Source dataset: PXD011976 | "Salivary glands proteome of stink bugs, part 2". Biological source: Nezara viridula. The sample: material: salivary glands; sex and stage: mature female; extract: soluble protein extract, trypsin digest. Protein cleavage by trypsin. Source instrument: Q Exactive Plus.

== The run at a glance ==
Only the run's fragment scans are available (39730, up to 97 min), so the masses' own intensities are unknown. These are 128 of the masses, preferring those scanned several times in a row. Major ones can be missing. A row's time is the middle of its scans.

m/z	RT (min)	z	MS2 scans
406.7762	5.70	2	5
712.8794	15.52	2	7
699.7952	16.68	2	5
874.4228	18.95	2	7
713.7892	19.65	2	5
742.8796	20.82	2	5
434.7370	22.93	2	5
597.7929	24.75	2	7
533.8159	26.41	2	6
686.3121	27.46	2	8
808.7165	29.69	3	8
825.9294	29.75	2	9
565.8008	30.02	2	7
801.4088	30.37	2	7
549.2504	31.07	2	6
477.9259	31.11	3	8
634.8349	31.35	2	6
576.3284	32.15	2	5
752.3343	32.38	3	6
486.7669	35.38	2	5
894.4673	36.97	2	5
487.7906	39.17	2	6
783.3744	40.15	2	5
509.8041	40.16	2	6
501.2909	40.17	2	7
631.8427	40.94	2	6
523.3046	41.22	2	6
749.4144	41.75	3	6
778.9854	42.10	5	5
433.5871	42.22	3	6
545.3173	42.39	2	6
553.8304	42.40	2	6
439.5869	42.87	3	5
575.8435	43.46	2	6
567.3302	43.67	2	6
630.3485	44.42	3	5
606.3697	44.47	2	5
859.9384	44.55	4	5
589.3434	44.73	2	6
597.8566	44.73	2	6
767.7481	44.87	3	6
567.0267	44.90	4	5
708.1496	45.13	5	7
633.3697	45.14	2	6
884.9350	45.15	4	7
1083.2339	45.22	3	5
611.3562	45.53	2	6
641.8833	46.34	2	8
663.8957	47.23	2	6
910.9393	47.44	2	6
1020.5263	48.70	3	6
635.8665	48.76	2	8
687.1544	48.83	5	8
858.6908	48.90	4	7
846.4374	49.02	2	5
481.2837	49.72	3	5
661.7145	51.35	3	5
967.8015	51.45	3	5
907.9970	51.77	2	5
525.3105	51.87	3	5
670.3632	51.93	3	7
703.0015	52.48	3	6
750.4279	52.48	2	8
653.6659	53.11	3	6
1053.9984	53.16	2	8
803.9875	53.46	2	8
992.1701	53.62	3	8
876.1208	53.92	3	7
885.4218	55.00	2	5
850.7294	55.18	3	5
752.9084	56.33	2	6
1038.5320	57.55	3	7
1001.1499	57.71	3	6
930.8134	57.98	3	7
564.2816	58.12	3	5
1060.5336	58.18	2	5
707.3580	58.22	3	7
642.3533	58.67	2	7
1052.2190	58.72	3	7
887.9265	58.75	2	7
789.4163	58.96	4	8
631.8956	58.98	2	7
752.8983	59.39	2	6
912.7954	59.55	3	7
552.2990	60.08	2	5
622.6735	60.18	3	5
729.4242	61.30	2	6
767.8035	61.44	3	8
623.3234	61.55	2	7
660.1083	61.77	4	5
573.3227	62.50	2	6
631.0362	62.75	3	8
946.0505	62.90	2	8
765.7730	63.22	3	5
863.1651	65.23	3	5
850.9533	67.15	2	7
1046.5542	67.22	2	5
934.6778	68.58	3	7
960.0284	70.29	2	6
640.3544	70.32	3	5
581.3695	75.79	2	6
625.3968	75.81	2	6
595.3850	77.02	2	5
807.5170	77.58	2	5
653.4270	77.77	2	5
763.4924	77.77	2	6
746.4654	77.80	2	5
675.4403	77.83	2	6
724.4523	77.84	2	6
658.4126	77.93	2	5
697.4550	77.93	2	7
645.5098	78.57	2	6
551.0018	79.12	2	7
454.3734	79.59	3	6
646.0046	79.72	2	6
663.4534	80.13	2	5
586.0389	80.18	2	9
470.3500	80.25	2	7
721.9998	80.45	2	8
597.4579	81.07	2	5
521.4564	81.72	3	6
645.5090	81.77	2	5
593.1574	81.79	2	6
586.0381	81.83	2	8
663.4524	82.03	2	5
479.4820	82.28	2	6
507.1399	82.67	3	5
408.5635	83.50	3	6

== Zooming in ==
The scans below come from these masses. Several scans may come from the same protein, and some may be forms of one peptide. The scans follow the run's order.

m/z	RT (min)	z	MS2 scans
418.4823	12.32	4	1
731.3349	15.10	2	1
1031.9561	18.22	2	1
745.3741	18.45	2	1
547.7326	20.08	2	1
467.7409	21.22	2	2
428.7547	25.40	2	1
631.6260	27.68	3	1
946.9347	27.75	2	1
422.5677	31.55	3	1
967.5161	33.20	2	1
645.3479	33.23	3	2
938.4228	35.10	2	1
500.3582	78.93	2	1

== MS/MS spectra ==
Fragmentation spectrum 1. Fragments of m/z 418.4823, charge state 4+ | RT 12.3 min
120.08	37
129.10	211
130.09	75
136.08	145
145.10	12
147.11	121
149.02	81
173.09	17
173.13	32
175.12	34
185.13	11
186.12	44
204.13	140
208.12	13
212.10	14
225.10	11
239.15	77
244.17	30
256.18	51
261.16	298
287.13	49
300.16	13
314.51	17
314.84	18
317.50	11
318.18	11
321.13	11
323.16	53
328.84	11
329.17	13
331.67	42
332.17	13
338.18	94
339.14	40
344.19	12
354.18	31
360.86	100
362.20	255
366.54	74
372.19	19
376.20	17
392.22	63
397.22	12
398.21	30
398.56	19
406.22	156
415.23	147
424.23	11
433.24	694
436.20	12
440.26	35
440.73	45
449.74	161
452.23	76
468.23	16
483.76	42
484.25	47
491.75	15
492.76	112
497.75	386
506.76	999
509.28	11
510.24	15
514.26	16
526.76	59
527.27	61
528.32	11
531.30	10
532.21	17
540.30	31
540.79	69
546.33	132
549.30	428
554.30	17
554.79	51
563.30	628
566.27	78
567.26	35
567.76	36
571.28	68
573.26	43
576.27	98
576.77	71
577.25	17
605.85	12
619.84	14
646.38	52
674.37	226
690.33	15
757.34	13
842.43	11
Sequence: VRPSPHHSNIIATGGK (firm)
Peak assignments:
506.76,b9 2+
433.24,y5
563.30,b10 2+
497.75,b9-H2O 2+
261.16,y3
362.20,y4
674.37,b6
129.10,y1-H2O
449.74,b8 2+
406.22,b7 2+
415.23,y5-H2O
204.13,y2
546.33,y6
147.11,y1
338.18,b9 3+
239.15,b2-NH3
452.23,int(HSNI)
130.09,y1-NH3
646.38,a6
256.18,b2
287.13,int(ATGG)
440.73,b8-H2O 2+
186.12,y2-H2O
339.14,int(HSN)
120.08,b2-NH3 2+
440.26,b4
173.09,y4-NH3 2+
554.30,b10-H2O 2+
619.84,b11 2+
300.16,b8 3+
329.17,b6-NH3 2+
208.12,y5-H2O 2+
397.22,b7-H2O 2+
344.19,y4-H2O
185.13,int(IA)
528.32,y6-H2O
225.10,int(HS)

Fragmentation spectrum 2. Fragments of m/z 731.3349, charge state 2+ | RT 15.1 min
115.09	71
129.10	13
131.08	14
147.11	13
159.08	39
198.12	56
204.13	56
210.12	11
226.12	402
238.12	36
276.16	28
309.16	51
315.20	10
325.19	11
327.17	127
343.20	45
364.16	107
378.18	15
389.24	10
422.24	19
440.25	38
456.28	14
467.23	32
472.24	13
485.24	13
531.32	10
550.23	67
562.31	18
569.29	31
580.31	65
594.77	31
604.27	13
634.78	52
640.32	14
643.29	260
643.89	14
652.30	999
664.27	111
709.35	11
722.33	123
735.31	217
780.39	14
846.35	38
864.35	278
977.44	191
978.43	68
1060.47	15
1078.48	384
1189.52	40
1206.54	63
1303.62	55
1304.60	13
Sequence: GTPQTLEANGEC(cam)GK (firm)
Peak assignments:
652.30,y12 2+
226.12,int(PQ)
1078.48,y10
864.35,y8
643.29,y12-H2O 2+
735.31,y7
977.44,y9
327.17,int(TPQ)
722.33,parent-H2O 2+
664.27,y6
364.16,y3
550.23,y5
580.31,b6-H2O
1206.54,y11
204.13,y2
198.12,int(PQ-CO)
309.16,int(TPQ-H2O)
343.20,int(QTL)
1189.52,y11-NH3
159.08,b2
440.25,int(PQTL)
846.35,y8-H2O
238.12,b3-H2O
467.23,b5-H2O
569.29,int(PQTLE)
594.77,y11-H2O 2+
1060.47,y10-H2O
780.39,b8-H2O
131.08,a2
485.24,b5
147.11,y1
129.10,y1-H2O
472.24,int(QTLE)
709.35,b7-H2O
325.19,int(QTL-H2O)

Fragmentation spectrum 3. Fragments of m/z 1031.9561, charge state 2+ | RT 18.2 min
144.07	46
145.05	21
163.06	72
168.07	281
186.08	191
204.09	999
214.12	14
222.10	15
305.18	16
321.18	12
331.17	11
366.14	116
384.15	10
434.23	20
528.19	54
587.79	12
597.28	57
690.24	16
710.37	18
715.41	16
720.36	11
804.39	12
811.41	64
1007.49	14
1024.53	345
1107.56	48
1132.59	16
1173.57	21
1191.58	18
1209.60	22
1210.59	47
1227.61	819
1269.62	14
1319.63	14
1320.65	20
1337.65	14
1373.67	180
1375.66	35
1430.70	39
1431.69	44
Sequence: N(HexNAc2Hex3Fuc1)VTLYETGK (good)
Peak assignments:
204.09,ox HexNAc
1227.61,Y1
1024.53,Y0
168.07,ox HexNAc-2H2O
186.08,ox HexNAc-H2O
1373.67,Y1+Fuc
366.14,ox HexHexNAc
811.41,y7
597.28,y5
528.19,ox Hex2HexNAc
144.07,ox HexNAc fragment
1430.70,Y2
434.23,y4
710.37,y6
305.18,y3
214.12,b2
720.36,b6

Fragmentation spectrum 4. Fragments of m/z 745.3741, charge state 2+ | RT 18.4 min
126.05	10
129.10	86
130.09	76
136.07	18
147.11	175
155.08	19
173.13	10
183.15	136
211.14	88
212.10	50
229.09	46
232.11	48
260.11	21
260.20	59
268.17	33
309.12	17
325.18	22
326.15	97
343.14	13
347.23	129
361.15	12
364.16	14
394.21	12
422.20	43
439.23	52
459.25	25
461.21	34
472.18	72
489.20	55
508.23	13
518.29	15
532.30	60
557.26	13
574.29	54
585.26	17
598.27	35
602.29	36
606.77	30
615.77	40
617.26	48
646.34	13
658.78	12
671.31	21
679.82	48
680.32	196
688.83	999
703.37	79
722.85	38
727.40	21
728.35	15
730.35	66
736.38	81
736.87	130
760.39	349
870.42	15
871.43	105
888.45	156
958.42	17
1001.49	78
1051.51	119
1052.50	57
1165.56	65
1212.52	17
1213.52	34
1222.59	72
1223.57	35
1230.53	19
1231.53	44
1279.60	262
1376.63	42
Sequence: LPGGNYQGGNGQSIK (firm)
Peak assignments:
688.83,y14 2+
760.39,y8
1279.60,y13
680.32,y14-NH3 2+
147.11,y1
888.45,y9
183.15,a2
736.87,parent-NH3 2+
347.23,y3
1051.51,y10
871.43,y9-NH3
326.15,int(PGGN)
211.14,b2
129.10,y1-H2O
736.38,parent-H2O 2+
703.37,y7
130.09,y1-NH3
1222.59,y12
730.35,b7
1165.56,y11
532.30,y5
260.20,y2
439.23,b5
212.10,int(PGG)
679.82,y14-H2O 2+
229.09,int(GGN)
422.20,b5-NH3
1376.63,y14
602.29,b6
1213.52,b13-NH3
268.17,b3
325.18,b4
1230.53,b13
155.08,int(PG)
136.07,Y immonium
585.26,b6-NH3
1212.52,b13-H2O
646.34,y6

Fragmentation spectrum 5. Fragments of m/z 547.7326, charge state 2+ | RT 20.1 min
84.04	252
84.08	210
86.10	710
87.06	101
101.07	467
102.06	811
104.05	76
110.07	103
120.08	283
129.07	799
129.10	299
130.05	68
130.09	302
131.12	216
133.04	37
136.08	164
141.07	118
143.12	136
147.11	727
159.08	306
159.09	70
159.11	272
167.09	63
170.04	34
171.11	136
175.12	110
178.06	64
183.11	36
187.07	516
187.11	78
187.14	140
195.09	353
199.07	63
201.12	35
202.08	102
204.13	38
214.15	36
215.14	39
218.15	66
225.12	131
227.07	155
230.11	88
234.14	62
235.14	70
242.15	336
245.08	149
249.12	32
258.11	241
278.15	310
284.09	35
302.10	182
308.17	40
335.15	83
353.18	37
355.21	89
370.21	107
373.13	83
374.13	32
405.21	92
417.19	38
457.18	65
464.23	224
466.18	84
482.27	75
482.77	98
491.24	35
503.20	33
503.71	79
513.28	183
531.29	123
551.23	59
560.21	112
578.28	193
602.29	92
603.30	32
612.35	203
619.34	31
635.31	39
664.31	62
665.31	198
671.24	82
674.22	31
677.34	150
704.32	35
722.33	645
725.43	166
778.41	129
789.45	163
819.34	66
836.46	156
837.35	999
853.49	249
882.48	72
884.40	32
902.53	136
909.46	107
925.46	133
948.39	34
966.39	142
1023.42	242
Sequence: AGEDGSNWMK (firm)
Peak assignments:
837.35,y7
102.06,E immonium
129.07,b2
147.11,y1
722.33,y6
101.07,a2
278.15,y2
130.09,y1-NH3
129.10,y1-H2O
84.04,E-H2O immonium
1023.42,y9
258.11,b3
464.23,y3
84.08,K-NH3 immonium
665.31,y5
578.28,y4
302.10,int(GED)
966.39,y8
87.06,N immonium
230.11,a3
373.13,b4
104.05,M immonium
159.09,W immonium
819.34,y7-H2O
284.09,int(GED-H2O)
704.32,y6-H2O
948.39,y8-H2O
503.20,y9-H2O 2+
374.13,int(DGSN)

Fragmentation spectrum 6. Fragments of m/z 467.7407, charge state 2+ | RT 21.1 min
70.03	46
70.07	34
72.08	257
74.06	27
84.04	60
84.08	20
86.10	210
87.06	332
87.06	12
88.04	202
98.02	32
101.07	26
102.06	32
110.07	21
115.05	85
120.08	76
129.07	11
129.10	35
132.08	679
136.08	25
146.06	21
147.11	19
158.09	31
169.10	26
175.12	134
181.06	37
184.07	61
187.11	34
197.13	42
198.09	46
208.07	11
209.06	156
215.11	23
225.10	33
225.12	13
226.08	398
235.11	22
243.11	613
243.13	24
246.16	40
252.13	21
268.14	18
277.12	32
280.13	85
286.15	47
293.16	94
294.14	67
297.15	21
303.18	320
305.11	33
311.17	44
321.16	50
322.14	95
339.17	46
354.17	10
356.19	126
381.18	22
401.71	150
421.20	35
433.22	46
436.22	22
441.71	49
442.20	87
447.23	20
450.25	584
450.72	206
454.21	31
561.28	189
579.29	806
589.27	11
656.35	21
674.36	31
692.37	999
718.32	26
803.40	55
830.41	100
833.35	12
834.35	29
Sequence: NQLEFGAR (firm)
Peak assignments:
692.37,y6
579.29,y5
243.11,b2
450.25,y4
226.08,b2-NH3
87.06,a1
303.18,y3
86.10,L/I immonium
561.28,y5-H2O
401.71,y7-H2O 2+
175.12,y1
356.19,b3
120.08,F immonium
84.04,E-H2O immonium
803.40,y7-NH3
286.15,y3-NH3
339.17,b3-NH3
433.22,y4-NH3
246.16,y2
225.10,b2-H2O
102.06,E immonium
277.12,int(EF)
158.09,y1-NH3
674.36,y6-H2O
101.07,Q immonium
215.11,a2
129.07,int(GA)

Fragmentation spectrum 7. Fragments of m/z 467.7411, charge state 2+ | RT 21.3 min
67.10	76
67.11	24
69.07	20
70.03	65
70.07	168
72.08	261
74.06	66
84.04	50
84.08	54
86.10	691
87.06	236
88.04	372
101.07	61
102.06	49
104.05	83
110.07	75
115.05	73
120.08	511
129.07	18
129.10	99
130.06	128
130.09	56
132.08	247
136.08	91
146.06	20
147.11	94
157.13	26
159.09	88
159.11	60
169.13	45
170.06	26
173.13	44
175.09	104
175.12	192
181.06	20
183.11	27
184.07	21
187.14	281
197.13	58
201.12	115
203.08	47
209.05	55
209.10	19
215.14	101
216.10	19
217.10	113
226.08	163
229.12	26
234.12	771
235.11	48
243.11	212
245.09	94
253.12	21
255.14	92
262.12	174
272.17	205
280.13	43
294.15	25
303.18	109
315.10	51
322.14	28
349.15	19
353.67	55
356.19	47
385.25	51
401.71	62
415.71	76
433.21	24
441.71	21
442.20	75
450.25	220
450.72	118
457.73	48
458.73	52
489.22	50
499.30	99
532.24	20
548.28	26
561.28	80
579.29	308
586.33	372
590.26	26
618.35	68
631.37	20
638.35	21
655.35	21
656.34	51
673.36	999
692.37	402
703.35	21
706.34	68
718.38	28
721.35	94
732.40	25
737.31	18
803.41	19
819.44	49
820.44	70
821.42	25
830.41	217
The same precursor as scan 6 and at about the same time. Shared peaks include that scan's b2, b3, y1, y3, y4, y5 and y6.
Sequence: NQLEFGAR (good)
Peak assignments:
86.10,L/I immonium
120.08,F immonium
692.37,y6
579.29,y5
87.06,a1
450.25,y4
243.11,b2
175.12,y1
226.08,b2-NH3
303.18,y3
561.28,y5-H2O
820.44,y7
401.71,y7-H2O 2+
101.07,Q immonium
458.73,parent-H2O 2+
84.04,E-H2O immonium
102.06,E immonium
356.19,b3
433.21,y4-NH3
803.41,y7-NH3
Likely co-fragmented peptide: NFSSNLPR (2+, m/z 467.74): b2 262.12, y2 272.17, b3 349.15, y3 385.25, y4 499.30, y5 586.33, y6 673.36

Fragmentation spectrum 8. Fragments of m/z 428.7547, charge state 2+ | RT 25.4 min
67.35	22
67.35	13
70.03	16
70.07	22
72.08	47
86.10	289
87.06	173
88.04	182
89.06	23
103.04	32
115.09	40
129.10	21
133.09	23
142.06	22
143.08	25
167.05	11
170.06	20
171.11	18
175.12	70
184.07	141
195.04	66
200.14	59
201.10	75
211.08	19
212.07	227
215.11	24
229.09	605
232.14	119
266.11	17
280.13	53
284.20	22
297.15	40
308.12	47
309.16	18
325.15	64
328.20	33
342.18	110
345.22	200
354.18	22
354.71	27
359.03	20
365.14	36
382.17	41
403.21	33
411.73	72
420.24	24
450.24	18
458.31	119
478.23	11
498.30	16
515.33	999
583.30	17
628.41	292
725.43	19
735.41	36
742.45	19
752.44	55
Sequence: NNIGLLGR (firm)
Peak assignments:
515.33,y5
229.09,b2
628.41,y6
86.10,L/I immonium
212.07,b2-NH3
345.22,y3
87.06,a1
458.31,y4
232.14,y2
342.18,b3
201.10,a2
175.12,y1
325.15,b3-NH3
382.17,b4-NH3
328.20,y3-NH3
215.11,y2-NH3
420.24,parent-NH3 2+
284.20,int(IGL)
211.08,b2-H2O
742.45,y7
725.43,y7-NH3
171.11,int(IG)
498.30,y5-NH3

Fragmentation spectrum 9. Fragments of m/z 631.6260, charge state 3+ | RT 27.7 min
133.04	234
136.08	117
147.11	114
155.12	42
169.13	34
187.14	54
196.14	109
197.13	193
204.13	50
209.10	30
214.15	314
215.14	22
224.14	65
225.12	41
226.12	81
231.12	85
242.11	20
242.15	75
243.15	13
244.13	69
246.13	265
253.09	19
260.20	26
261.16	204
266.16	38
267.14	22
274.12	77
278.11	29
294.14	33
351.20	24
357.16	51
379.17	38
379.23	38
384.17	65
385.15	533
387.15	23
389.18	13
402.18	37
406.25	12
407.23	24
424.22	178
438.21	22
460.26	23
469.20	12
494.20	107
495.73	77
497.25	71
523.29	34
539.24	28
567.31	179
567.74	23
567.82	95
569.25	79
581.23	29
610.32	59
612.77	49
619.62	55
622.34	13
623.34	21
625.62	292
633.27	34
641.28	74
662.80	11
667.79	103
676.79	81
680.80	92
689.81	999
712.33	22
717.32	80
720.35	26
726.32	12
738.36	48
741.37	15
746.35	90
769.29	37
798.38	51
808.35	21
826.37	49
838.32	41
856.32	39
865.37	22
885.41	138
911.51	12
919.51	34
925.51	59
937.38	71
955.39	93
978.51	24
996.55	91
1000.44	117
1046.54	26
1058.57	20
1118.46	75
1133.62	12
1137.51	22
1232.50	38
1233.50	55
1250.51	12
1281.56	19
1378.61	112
Sequence: QIC(cam)IPGSHDSGMSVYNK (firm)
Peak assignments:
689.81,y13 2+
385.15,b3-NH3
214.15,a2
625.62,parent-H2O 3+
246.13,int(IC(cam)-CO)
133.04,C(cam) immonium
261.16,y2
424.22,y3
885.41,y8
1000.44,y9
136.08,Y immonium
147.11,y1
1378.61,y13
494.20,int(PGSHD)
680.80,y13-H2O 2+
746.35,y14 2+
676.79,b13-H2O 2+
569.25,y10 2+
495.73,b9-H2O 2+
274.12,int(IC(cam))
242.15,b2
641.28,y12 2+
497.25,b4-H2O
244.13,y2-NH3
224.14,b2-H2O
384.17,b3-H2O
610.32,y5
798.38,y7
612.77,y11 2+
826.37,y15 2+
738.36,b7-H2O
225.12,b2-NH3
379.17,int(PGSH)
402.18,b3
633.27,b12-H2O 2+
523.29,y4
278.11,int(YN)
581.23,int(PGSHDS)
539.24,b10-H2O 2+
438.21,b8-H2O 2+
865.37,b16-NH3 2+
808.35,b15-NH3 2+
242.11,int(PGS)
253.09,int(HD)
1281.56,y12
243.15,y2-H2O
726.32,b14-H2O 2+

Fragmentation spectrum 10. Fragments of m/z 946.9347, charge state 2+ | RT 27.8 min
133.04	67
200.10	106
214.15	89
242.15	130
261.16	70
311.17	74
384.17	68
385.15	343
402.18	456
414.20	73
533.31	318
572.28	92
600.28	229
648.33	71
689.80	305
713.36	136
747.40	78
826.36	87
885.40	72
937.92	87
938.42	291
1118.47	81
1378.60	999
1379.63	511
The same neutral mass as scan 9, at another charge and at about the same time. Shared peaks include that scan's b2, b3, y2, y8, y13, y13 2+ and y15 2+.
Sequence: QIC(cam)IPGSHDSGMSVYNK (good)
Peak assignments:
1378.60,y13
402.18,b3
385.15,b3-NH3
689.80,y13 2+
938.42,parent-NH3 2+
242.15,b2
214.15,a2
937.92,parent-H2O 2+
826.36,y15 2+
885.40,y8
261.16,y2
384.17,b3-H2O
133.04,C(cam) immonium

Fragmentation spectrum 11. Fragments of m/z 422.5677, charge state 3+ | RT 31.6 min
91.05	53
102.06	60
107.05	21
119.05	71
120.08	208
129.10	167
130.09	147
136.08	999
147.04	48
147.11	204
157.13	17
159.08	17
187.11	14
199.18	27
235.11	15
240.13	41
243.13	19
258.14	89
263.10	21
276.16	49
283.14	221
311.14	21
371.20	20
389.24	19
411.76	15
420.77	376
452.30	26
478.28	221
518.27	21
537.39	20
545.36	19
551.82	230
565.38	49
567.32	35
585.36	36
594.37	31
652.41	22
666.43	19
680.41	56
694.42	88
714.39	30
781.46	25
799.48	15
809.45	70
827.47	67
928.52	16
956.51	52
Sequence: YFDVRPVLEK (firm)
Peak assignments:
136.08,Y immonium
420.77,y7 2+
551.82,y9 2+
478.28,y8 2+
283.14,a2
120.08,F immonium
147.11,y1
129.10,y1-H2O
130.09,y1-NH3
258.14,y2-H2O
102.06,E immonium
276.16,y2
585.36,y5
452.30,int(VRPV)
311.14,b2
518.27,int(FDVR)
263.10,int(FD)
371.20,int(DVR)
243.13,int(LE)
389.24,y3
411.76,y7-H2O 2+
235.11,int(FD-CO)

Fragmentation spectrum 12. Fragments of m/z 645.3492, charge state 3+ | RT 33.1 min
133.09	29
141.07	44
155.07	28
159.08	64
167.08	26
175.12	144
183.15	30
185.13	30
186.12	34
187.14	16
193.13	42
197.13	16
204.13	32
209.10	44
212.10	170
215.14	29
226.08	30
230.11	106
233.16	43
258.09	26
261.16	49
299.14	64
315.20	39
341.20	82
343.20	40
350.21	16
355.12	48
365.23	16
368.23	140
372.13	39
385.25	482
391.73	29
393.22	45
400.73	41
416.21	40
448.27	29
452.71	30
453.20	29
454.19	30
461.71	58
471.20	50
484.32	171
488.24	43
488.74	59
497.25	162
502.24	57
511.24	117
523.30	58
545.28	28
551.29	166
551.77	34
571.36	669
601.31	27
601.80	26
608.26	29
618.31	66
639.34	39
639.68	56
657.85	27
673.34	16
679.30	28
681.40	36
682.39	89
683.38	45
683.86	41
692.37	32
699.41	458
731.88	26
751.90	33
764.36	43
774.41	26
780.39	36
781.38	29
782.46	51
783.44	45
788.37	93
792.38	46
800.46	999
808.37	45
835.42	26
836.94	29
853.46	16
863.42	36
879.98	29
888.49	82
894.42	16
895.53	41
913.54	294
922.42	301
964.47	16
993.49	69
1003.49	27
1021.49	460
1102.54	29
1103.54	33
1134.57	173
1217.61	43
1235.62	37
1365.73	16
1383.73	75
Sequence: GTALAHPC(cam)NVLTQSVPIR (firm)
Peak assignments:
800.46,y7
571.36,y5
385.25,y3
1021.49,b10
699.41,y6
922.42,b9
913.54,y8
1134.57,b11
484.32,y4
212.10,b3-H2O
551.29,b6
175.12,y1
368.23,y3-NH3
511.24,b10 2+
230.11,b3
682.39,y6-NH3
341.20,y6-H2O 2+
888.49,y16 2+
1383.73,y12
993.49,a10
618.31,b12 2+
159.08,b2
523.30,a6
461.71,b9 2+
502.24,b10-H2O 2+
639.68,parent-H2O 3+ iso1
471.20,int(PC(cam)NV)
393.22,int(ALAH)
808.37,b8
209.10,int(AH)
141.07,b2-H2O
1217.61,b12-H2O
193.13,y3 2+
400.73,y7 2+
683.86,y12-NH3 2+
895.53,y8-H2O
343.20,b4
372.13,int(PC(cam)N)
639.34,parent-H2O 3+
315.20,a4
1235.62,b12
681.40,y6-H2O
751.90,y13-H2O 2+
692.37,y12 2+
452.71,b9-H2O 2+
185.13,int(AL)
391.73,y7-H2O 2+
453.20,b9-NH3 2+
215.14,int(LT)
448.27,y8-H2O 2+
258.09,int(PC(cam))
894.42,a9
197.13,int(VP)
187.14,int(LT-CO)
1365.73,y12-H2O
350.21,y6 2+
673.34,b13-H2O 2+

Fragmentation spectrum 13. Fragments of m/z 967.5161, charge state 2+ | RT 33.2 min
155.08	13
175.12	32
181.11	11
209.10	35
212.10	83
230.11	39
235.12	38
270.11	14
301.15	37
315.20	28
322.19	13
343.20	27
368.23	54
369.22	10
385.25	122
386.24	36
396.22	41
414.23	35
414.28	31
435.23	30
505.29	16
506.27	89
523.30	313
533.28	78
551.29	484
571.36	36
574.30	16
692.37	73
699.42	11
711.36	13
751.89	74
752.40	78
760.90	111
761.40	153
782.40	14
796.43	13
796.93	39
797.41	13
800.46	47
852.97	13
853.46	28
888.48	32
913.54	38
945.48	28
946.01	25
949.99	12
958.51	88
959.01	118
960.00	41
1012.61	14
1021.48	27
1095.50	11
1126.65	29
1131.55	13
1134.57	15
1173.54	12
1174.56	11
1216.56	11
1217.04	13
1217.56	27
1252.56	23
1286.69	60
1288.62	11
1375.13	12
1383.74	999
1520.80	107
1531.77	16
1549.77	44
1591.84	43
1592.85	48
Same neutral mass as scan 12, in a different charge state and at about the same time. The peaks in common include that scan's y3, y5, y6, y7, y8, y12, y12 2+ and y16 2+.
Sequence: GTALAHPC(cam)NVLTQSVPIR (firm)
Peak assignments:
1383.74,y12
551.29,b6
523.30,a6
761.40,y13 2+ iso1
385.25,y3
959.01,parent-NH3 2+
760.90,y13 2+
1520.80,y13
958.51,parent-H2O 2+
212.10,b3-H2O
533.28,b6-H2O
752.40,y13-NH3 2+
751.89,y13-H2O 2+
692.37,y12 2+
1286.69,y11
368.23,y3-NH3
1592.85,y14 iso1
800.46,y7
1549.77,b15
1591.84,y14
396.22,b5-H2O
230.11,b3
913.54,y8
235.12,int(HP)
571.36,y5
209.10,int(AH)
414.23,b5
175.12,y1
888.48,y16 2+
1126.65,y10
315.20,a4
1021.48,b10
343.20,b4
1531.77,b15-H2O
1134.57,b11
1012.61,y9
852.97,y15 2+
322.19,int(LAH)
796.43,y14 2+
181.11,int(AH-CO)
699.42,y6

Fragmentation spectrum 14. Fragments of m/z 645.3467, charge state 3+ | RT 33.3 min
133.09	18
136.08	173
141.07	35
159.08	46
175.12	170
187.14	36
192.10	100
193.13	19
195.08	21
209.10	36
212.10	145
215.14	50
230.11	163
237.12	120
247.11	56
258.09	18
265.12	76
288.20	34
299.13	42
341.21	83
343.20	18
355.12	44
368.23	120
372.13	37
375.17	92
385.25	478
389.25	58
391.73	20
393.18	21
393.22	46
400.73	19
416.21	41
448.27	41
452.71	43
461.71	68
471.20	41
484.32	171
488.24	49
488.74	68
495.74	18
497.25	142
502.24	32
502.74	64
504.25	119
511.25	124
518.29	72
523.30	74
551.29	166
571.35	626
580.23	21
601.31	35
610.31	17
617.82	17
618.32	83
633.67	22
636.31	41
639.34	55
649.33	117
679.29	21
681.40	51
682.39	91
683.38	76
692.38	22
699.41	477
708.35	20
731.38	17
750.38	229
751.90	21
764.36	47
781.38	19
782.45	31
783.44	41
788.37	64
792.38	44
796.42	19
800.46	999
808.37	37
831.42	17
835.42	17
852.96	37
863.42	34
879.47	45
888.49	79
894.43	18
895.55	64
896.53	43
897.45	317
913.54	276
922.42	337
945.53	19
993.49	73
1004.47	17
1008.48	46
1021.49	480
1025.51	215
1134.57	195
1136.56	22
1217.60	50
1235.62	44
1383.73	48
Same neutral mass as scan 13, at another charge and at about the same time. Shared peaks include scan 13's y6, y7, y8, y12, y12 2+, y14 2+, y15 2+ and y16 2+.
Sequence: GTALAHPC(cam)NVLTQSVPIR (firm)
Peak assignments:
800.46,y7
571.35,y5
1021.49,b10
385.25,y3
699.41,y6
922.42,b9
913.54,y8
1134.57,b11
484.32,y4
175.12,y1
551.29,b6
230.11,b3
212.10,b3-H2O
511.25,b10 2+
368.23,y3-NH3
682.39,y6-NH3
341.21,y6-H2O 2+
618.32,b12 2+
888.49,y16 2+
523.30,a6
993.49,a10
461.71,b9 2+
502.74,b10-NH3 2+
639.34,parent-H2O 3+
681.40,y6-H2O
215.14,int(LT)
1217.60,b12-H2O
1383.73,y12
159.08,b2
393.22,int(ALAH)
879.47,y16-H2O 2+
1235.62,b12
452.71,b9-H2O 2+
448.27,y8-H2O 2+
783.44,y7-NH3
471.20,int(PC(cam)NV)
808.37,b8
372.13,int(PC(cam)N)
852.96,y15 2+
187.14,int(LT-CO)
209.10,int(AH)
141.07,b2-H2O
288.20,y2
502.24,b10-H2O 2+
782.45,y7-H2O
692.38,y12 2+
751.90,y13-H2O 2+
391.73,y7-H2O 2+
193.13,y3 2+
796.42,y14 2+
400.73,y7 2+
343.20,b4
894.43,a9
258.09,int(PC(cam))

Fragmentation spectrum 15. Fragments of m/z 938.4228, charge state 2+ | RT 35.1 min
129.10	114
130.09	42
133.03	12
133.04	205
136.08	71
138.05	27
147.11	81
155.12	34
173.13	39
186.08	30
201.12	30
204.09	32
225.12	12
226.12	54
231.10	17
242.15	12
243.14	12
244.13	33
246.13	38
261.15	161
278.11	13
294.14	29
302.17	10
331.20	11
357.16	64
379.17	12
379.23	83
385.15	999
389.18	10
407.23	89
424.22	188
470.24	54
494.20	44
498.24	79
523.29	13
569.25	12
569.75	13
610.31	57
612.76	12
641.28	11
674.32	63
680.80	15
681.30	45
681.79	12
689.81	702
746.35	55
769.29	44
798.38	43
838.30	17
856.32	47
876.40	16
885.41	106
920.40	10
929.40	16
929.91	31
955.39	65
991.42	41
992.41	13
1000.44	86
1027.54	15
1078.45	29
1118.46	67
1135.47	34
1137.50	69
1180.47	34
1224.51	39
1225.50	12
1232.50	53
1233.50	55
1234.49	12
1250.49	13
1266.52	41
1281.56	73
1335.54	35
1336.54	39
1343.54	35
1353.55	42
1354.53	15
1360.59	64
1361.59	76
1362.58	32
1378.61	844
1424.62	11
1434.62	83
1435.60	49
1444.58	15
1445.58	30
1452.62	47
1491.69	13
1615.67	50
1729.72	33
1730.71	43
Relative to scan 10, this peptide measures about 17.02 Da lighter. Recurring here: scan 10's y2, y8, y13 and y13 2+. Moved by the same mass: that scan's b2 to 225.12, b3 to 385.15.
Sequence: (pyro)-QIC(cam)IPGSHDSGMSVYNK (firm)
Peak assignments:
385.15,b3
1378.61,y13
689.81,y13 2+
133.04,C(cam) immonium
424.22,y3
261.15,y2
129.10,y1-H2O
885.41,y8
1000.44,y9
1434.62,b14-H2O
147.11,y1
498.24,b4
1361.59,y13-NH3
1281.56,y12
136.08,Y immonium
1137.50,y10
1118.46,b11-NH3
1360.59,y13-H2O
357.16,a3
610.31,y5
746.35,y14 2+
470.24,a4
1615.67,b15
1435.60,b14-NH3
1452.62,b14
681.30,y13-NH3 2+
494.20,int(PGSHD)
1730.71,b16 iso1
798.38,y7
1353.55,b13
130.09,y1-NH3
1266.52,b12
991.42,b9
1336.54,b13-NH3
1224.51,y11
1335.54,b13-H2O
1135.47,b11
244.13,y2-NH3
1729.72,b16
929.91,parent-NH3 2+
1078.45,b10
876.40,b8
929.40,parent-H2O 2+
680.80,y13-H2O 2+
1491.69,y14
278.11,int(YN)
569.75,y10 2+ iso1
523.29,y4
243.14,y2-H2O
612.76,y11 2+
569.25,y10 2+
225.12,b2
379.17,int(PGSH)
1424.62,a14
641.28,y12 2+

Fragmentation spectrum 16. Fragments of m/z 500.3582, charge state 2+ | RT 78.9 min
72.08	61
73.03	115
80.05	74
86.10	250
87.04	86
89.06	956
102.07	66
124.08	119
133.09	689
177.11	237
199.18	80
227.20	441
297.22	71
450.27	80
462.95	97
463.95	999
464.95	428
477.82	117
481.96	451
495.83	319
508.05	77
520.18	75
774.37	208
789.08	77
Sequence: no peptide assigned

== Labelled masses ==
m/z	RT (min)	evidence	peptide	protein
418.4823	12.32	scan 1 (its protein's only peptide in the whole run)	VRPSPHHSNIIATGGK	WD repeat-containing protein 74 (A0A9P0GX82) (rests on one peptide)
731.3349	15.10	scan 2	GTPQTLEANGEC(cam)GK	Lysosome-associated membrane glycoprotein 5 (A0A9P0E7M0)
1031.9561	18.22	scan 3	N(HexNAc2Hex3Fuc1)VTLYETGK	Lysosome-associated membrane glycoprotein 5 (A0A9P0E7M0)
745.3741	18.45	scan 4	LPGGNYQGGNGQSIK	Phosphatidylinositol diacylglycerol-lyase (A0A9P0E645)
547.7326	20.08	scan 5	AGEDGSNWMK	Phosphatidylinositol diacylglycerol-lyase (A0A9P0E645)
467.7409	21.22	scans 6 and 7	NQLEFGAR	Phosphatidylinositol diacylglycerol-lyase (A0A9P0E645)
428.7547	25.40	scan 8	NNIGLLGR	Phosphatidylinositol diacylglycerol-lyase (A0A9P0E645)
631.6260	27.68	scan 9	QIC(cam)IPGSHDSGMSVYNK	Phosphatidylinositol diacylglycerol-lyase (A0A9P0E645)
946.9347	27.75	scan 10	QIC(cam)IPGSHDSGMSVYNK	Phosphatidylinositol diacylglycerol-lyase (A0A9P0E645)
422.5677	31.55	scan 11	YFDVRPVLEK	Phosphatidylinositol diacylglycerol-lyase (A0A9P0E645)
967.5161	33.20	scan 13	GTALAHPC(cam)NVLTQSVPIR	Phosphatidylinositol diacylglycerol-lyase (A0A9P0E645)
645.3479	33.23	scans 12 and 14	GTALAHPC(cam)NVLTQSVPIR	Phosphatidylinositol diacylglycerol-lyase (A0A9P0E645)
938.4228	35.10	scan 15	(pyro)-QIC(cam)IPGSHDSGMSVYNK	Phosphatidylinositol diacylglycerol-lyase (A0A9P0E645)
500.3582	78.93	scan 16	no label	-

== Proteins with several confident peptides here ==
- Scans 2 and 3: 2 peptides of Lysosome-associated membrane glycoprotein 5 (NEZAVI_LOCUS2588, A0A9P0E7M0). These scans cover residues 152-165 and 217-225 of its 315 residues.
- Scans 4, 5, 6, 7, 8, 9, 10, 11, 12, 13, 14 and 15: 7 peptides of Phosphatidylinositol diacylglycerol-lyase (NEZAVI_LOCUS3203, A0A9P0E645). These scans cover residues 28-45, 50-102 and 113-127 of its 336 residues.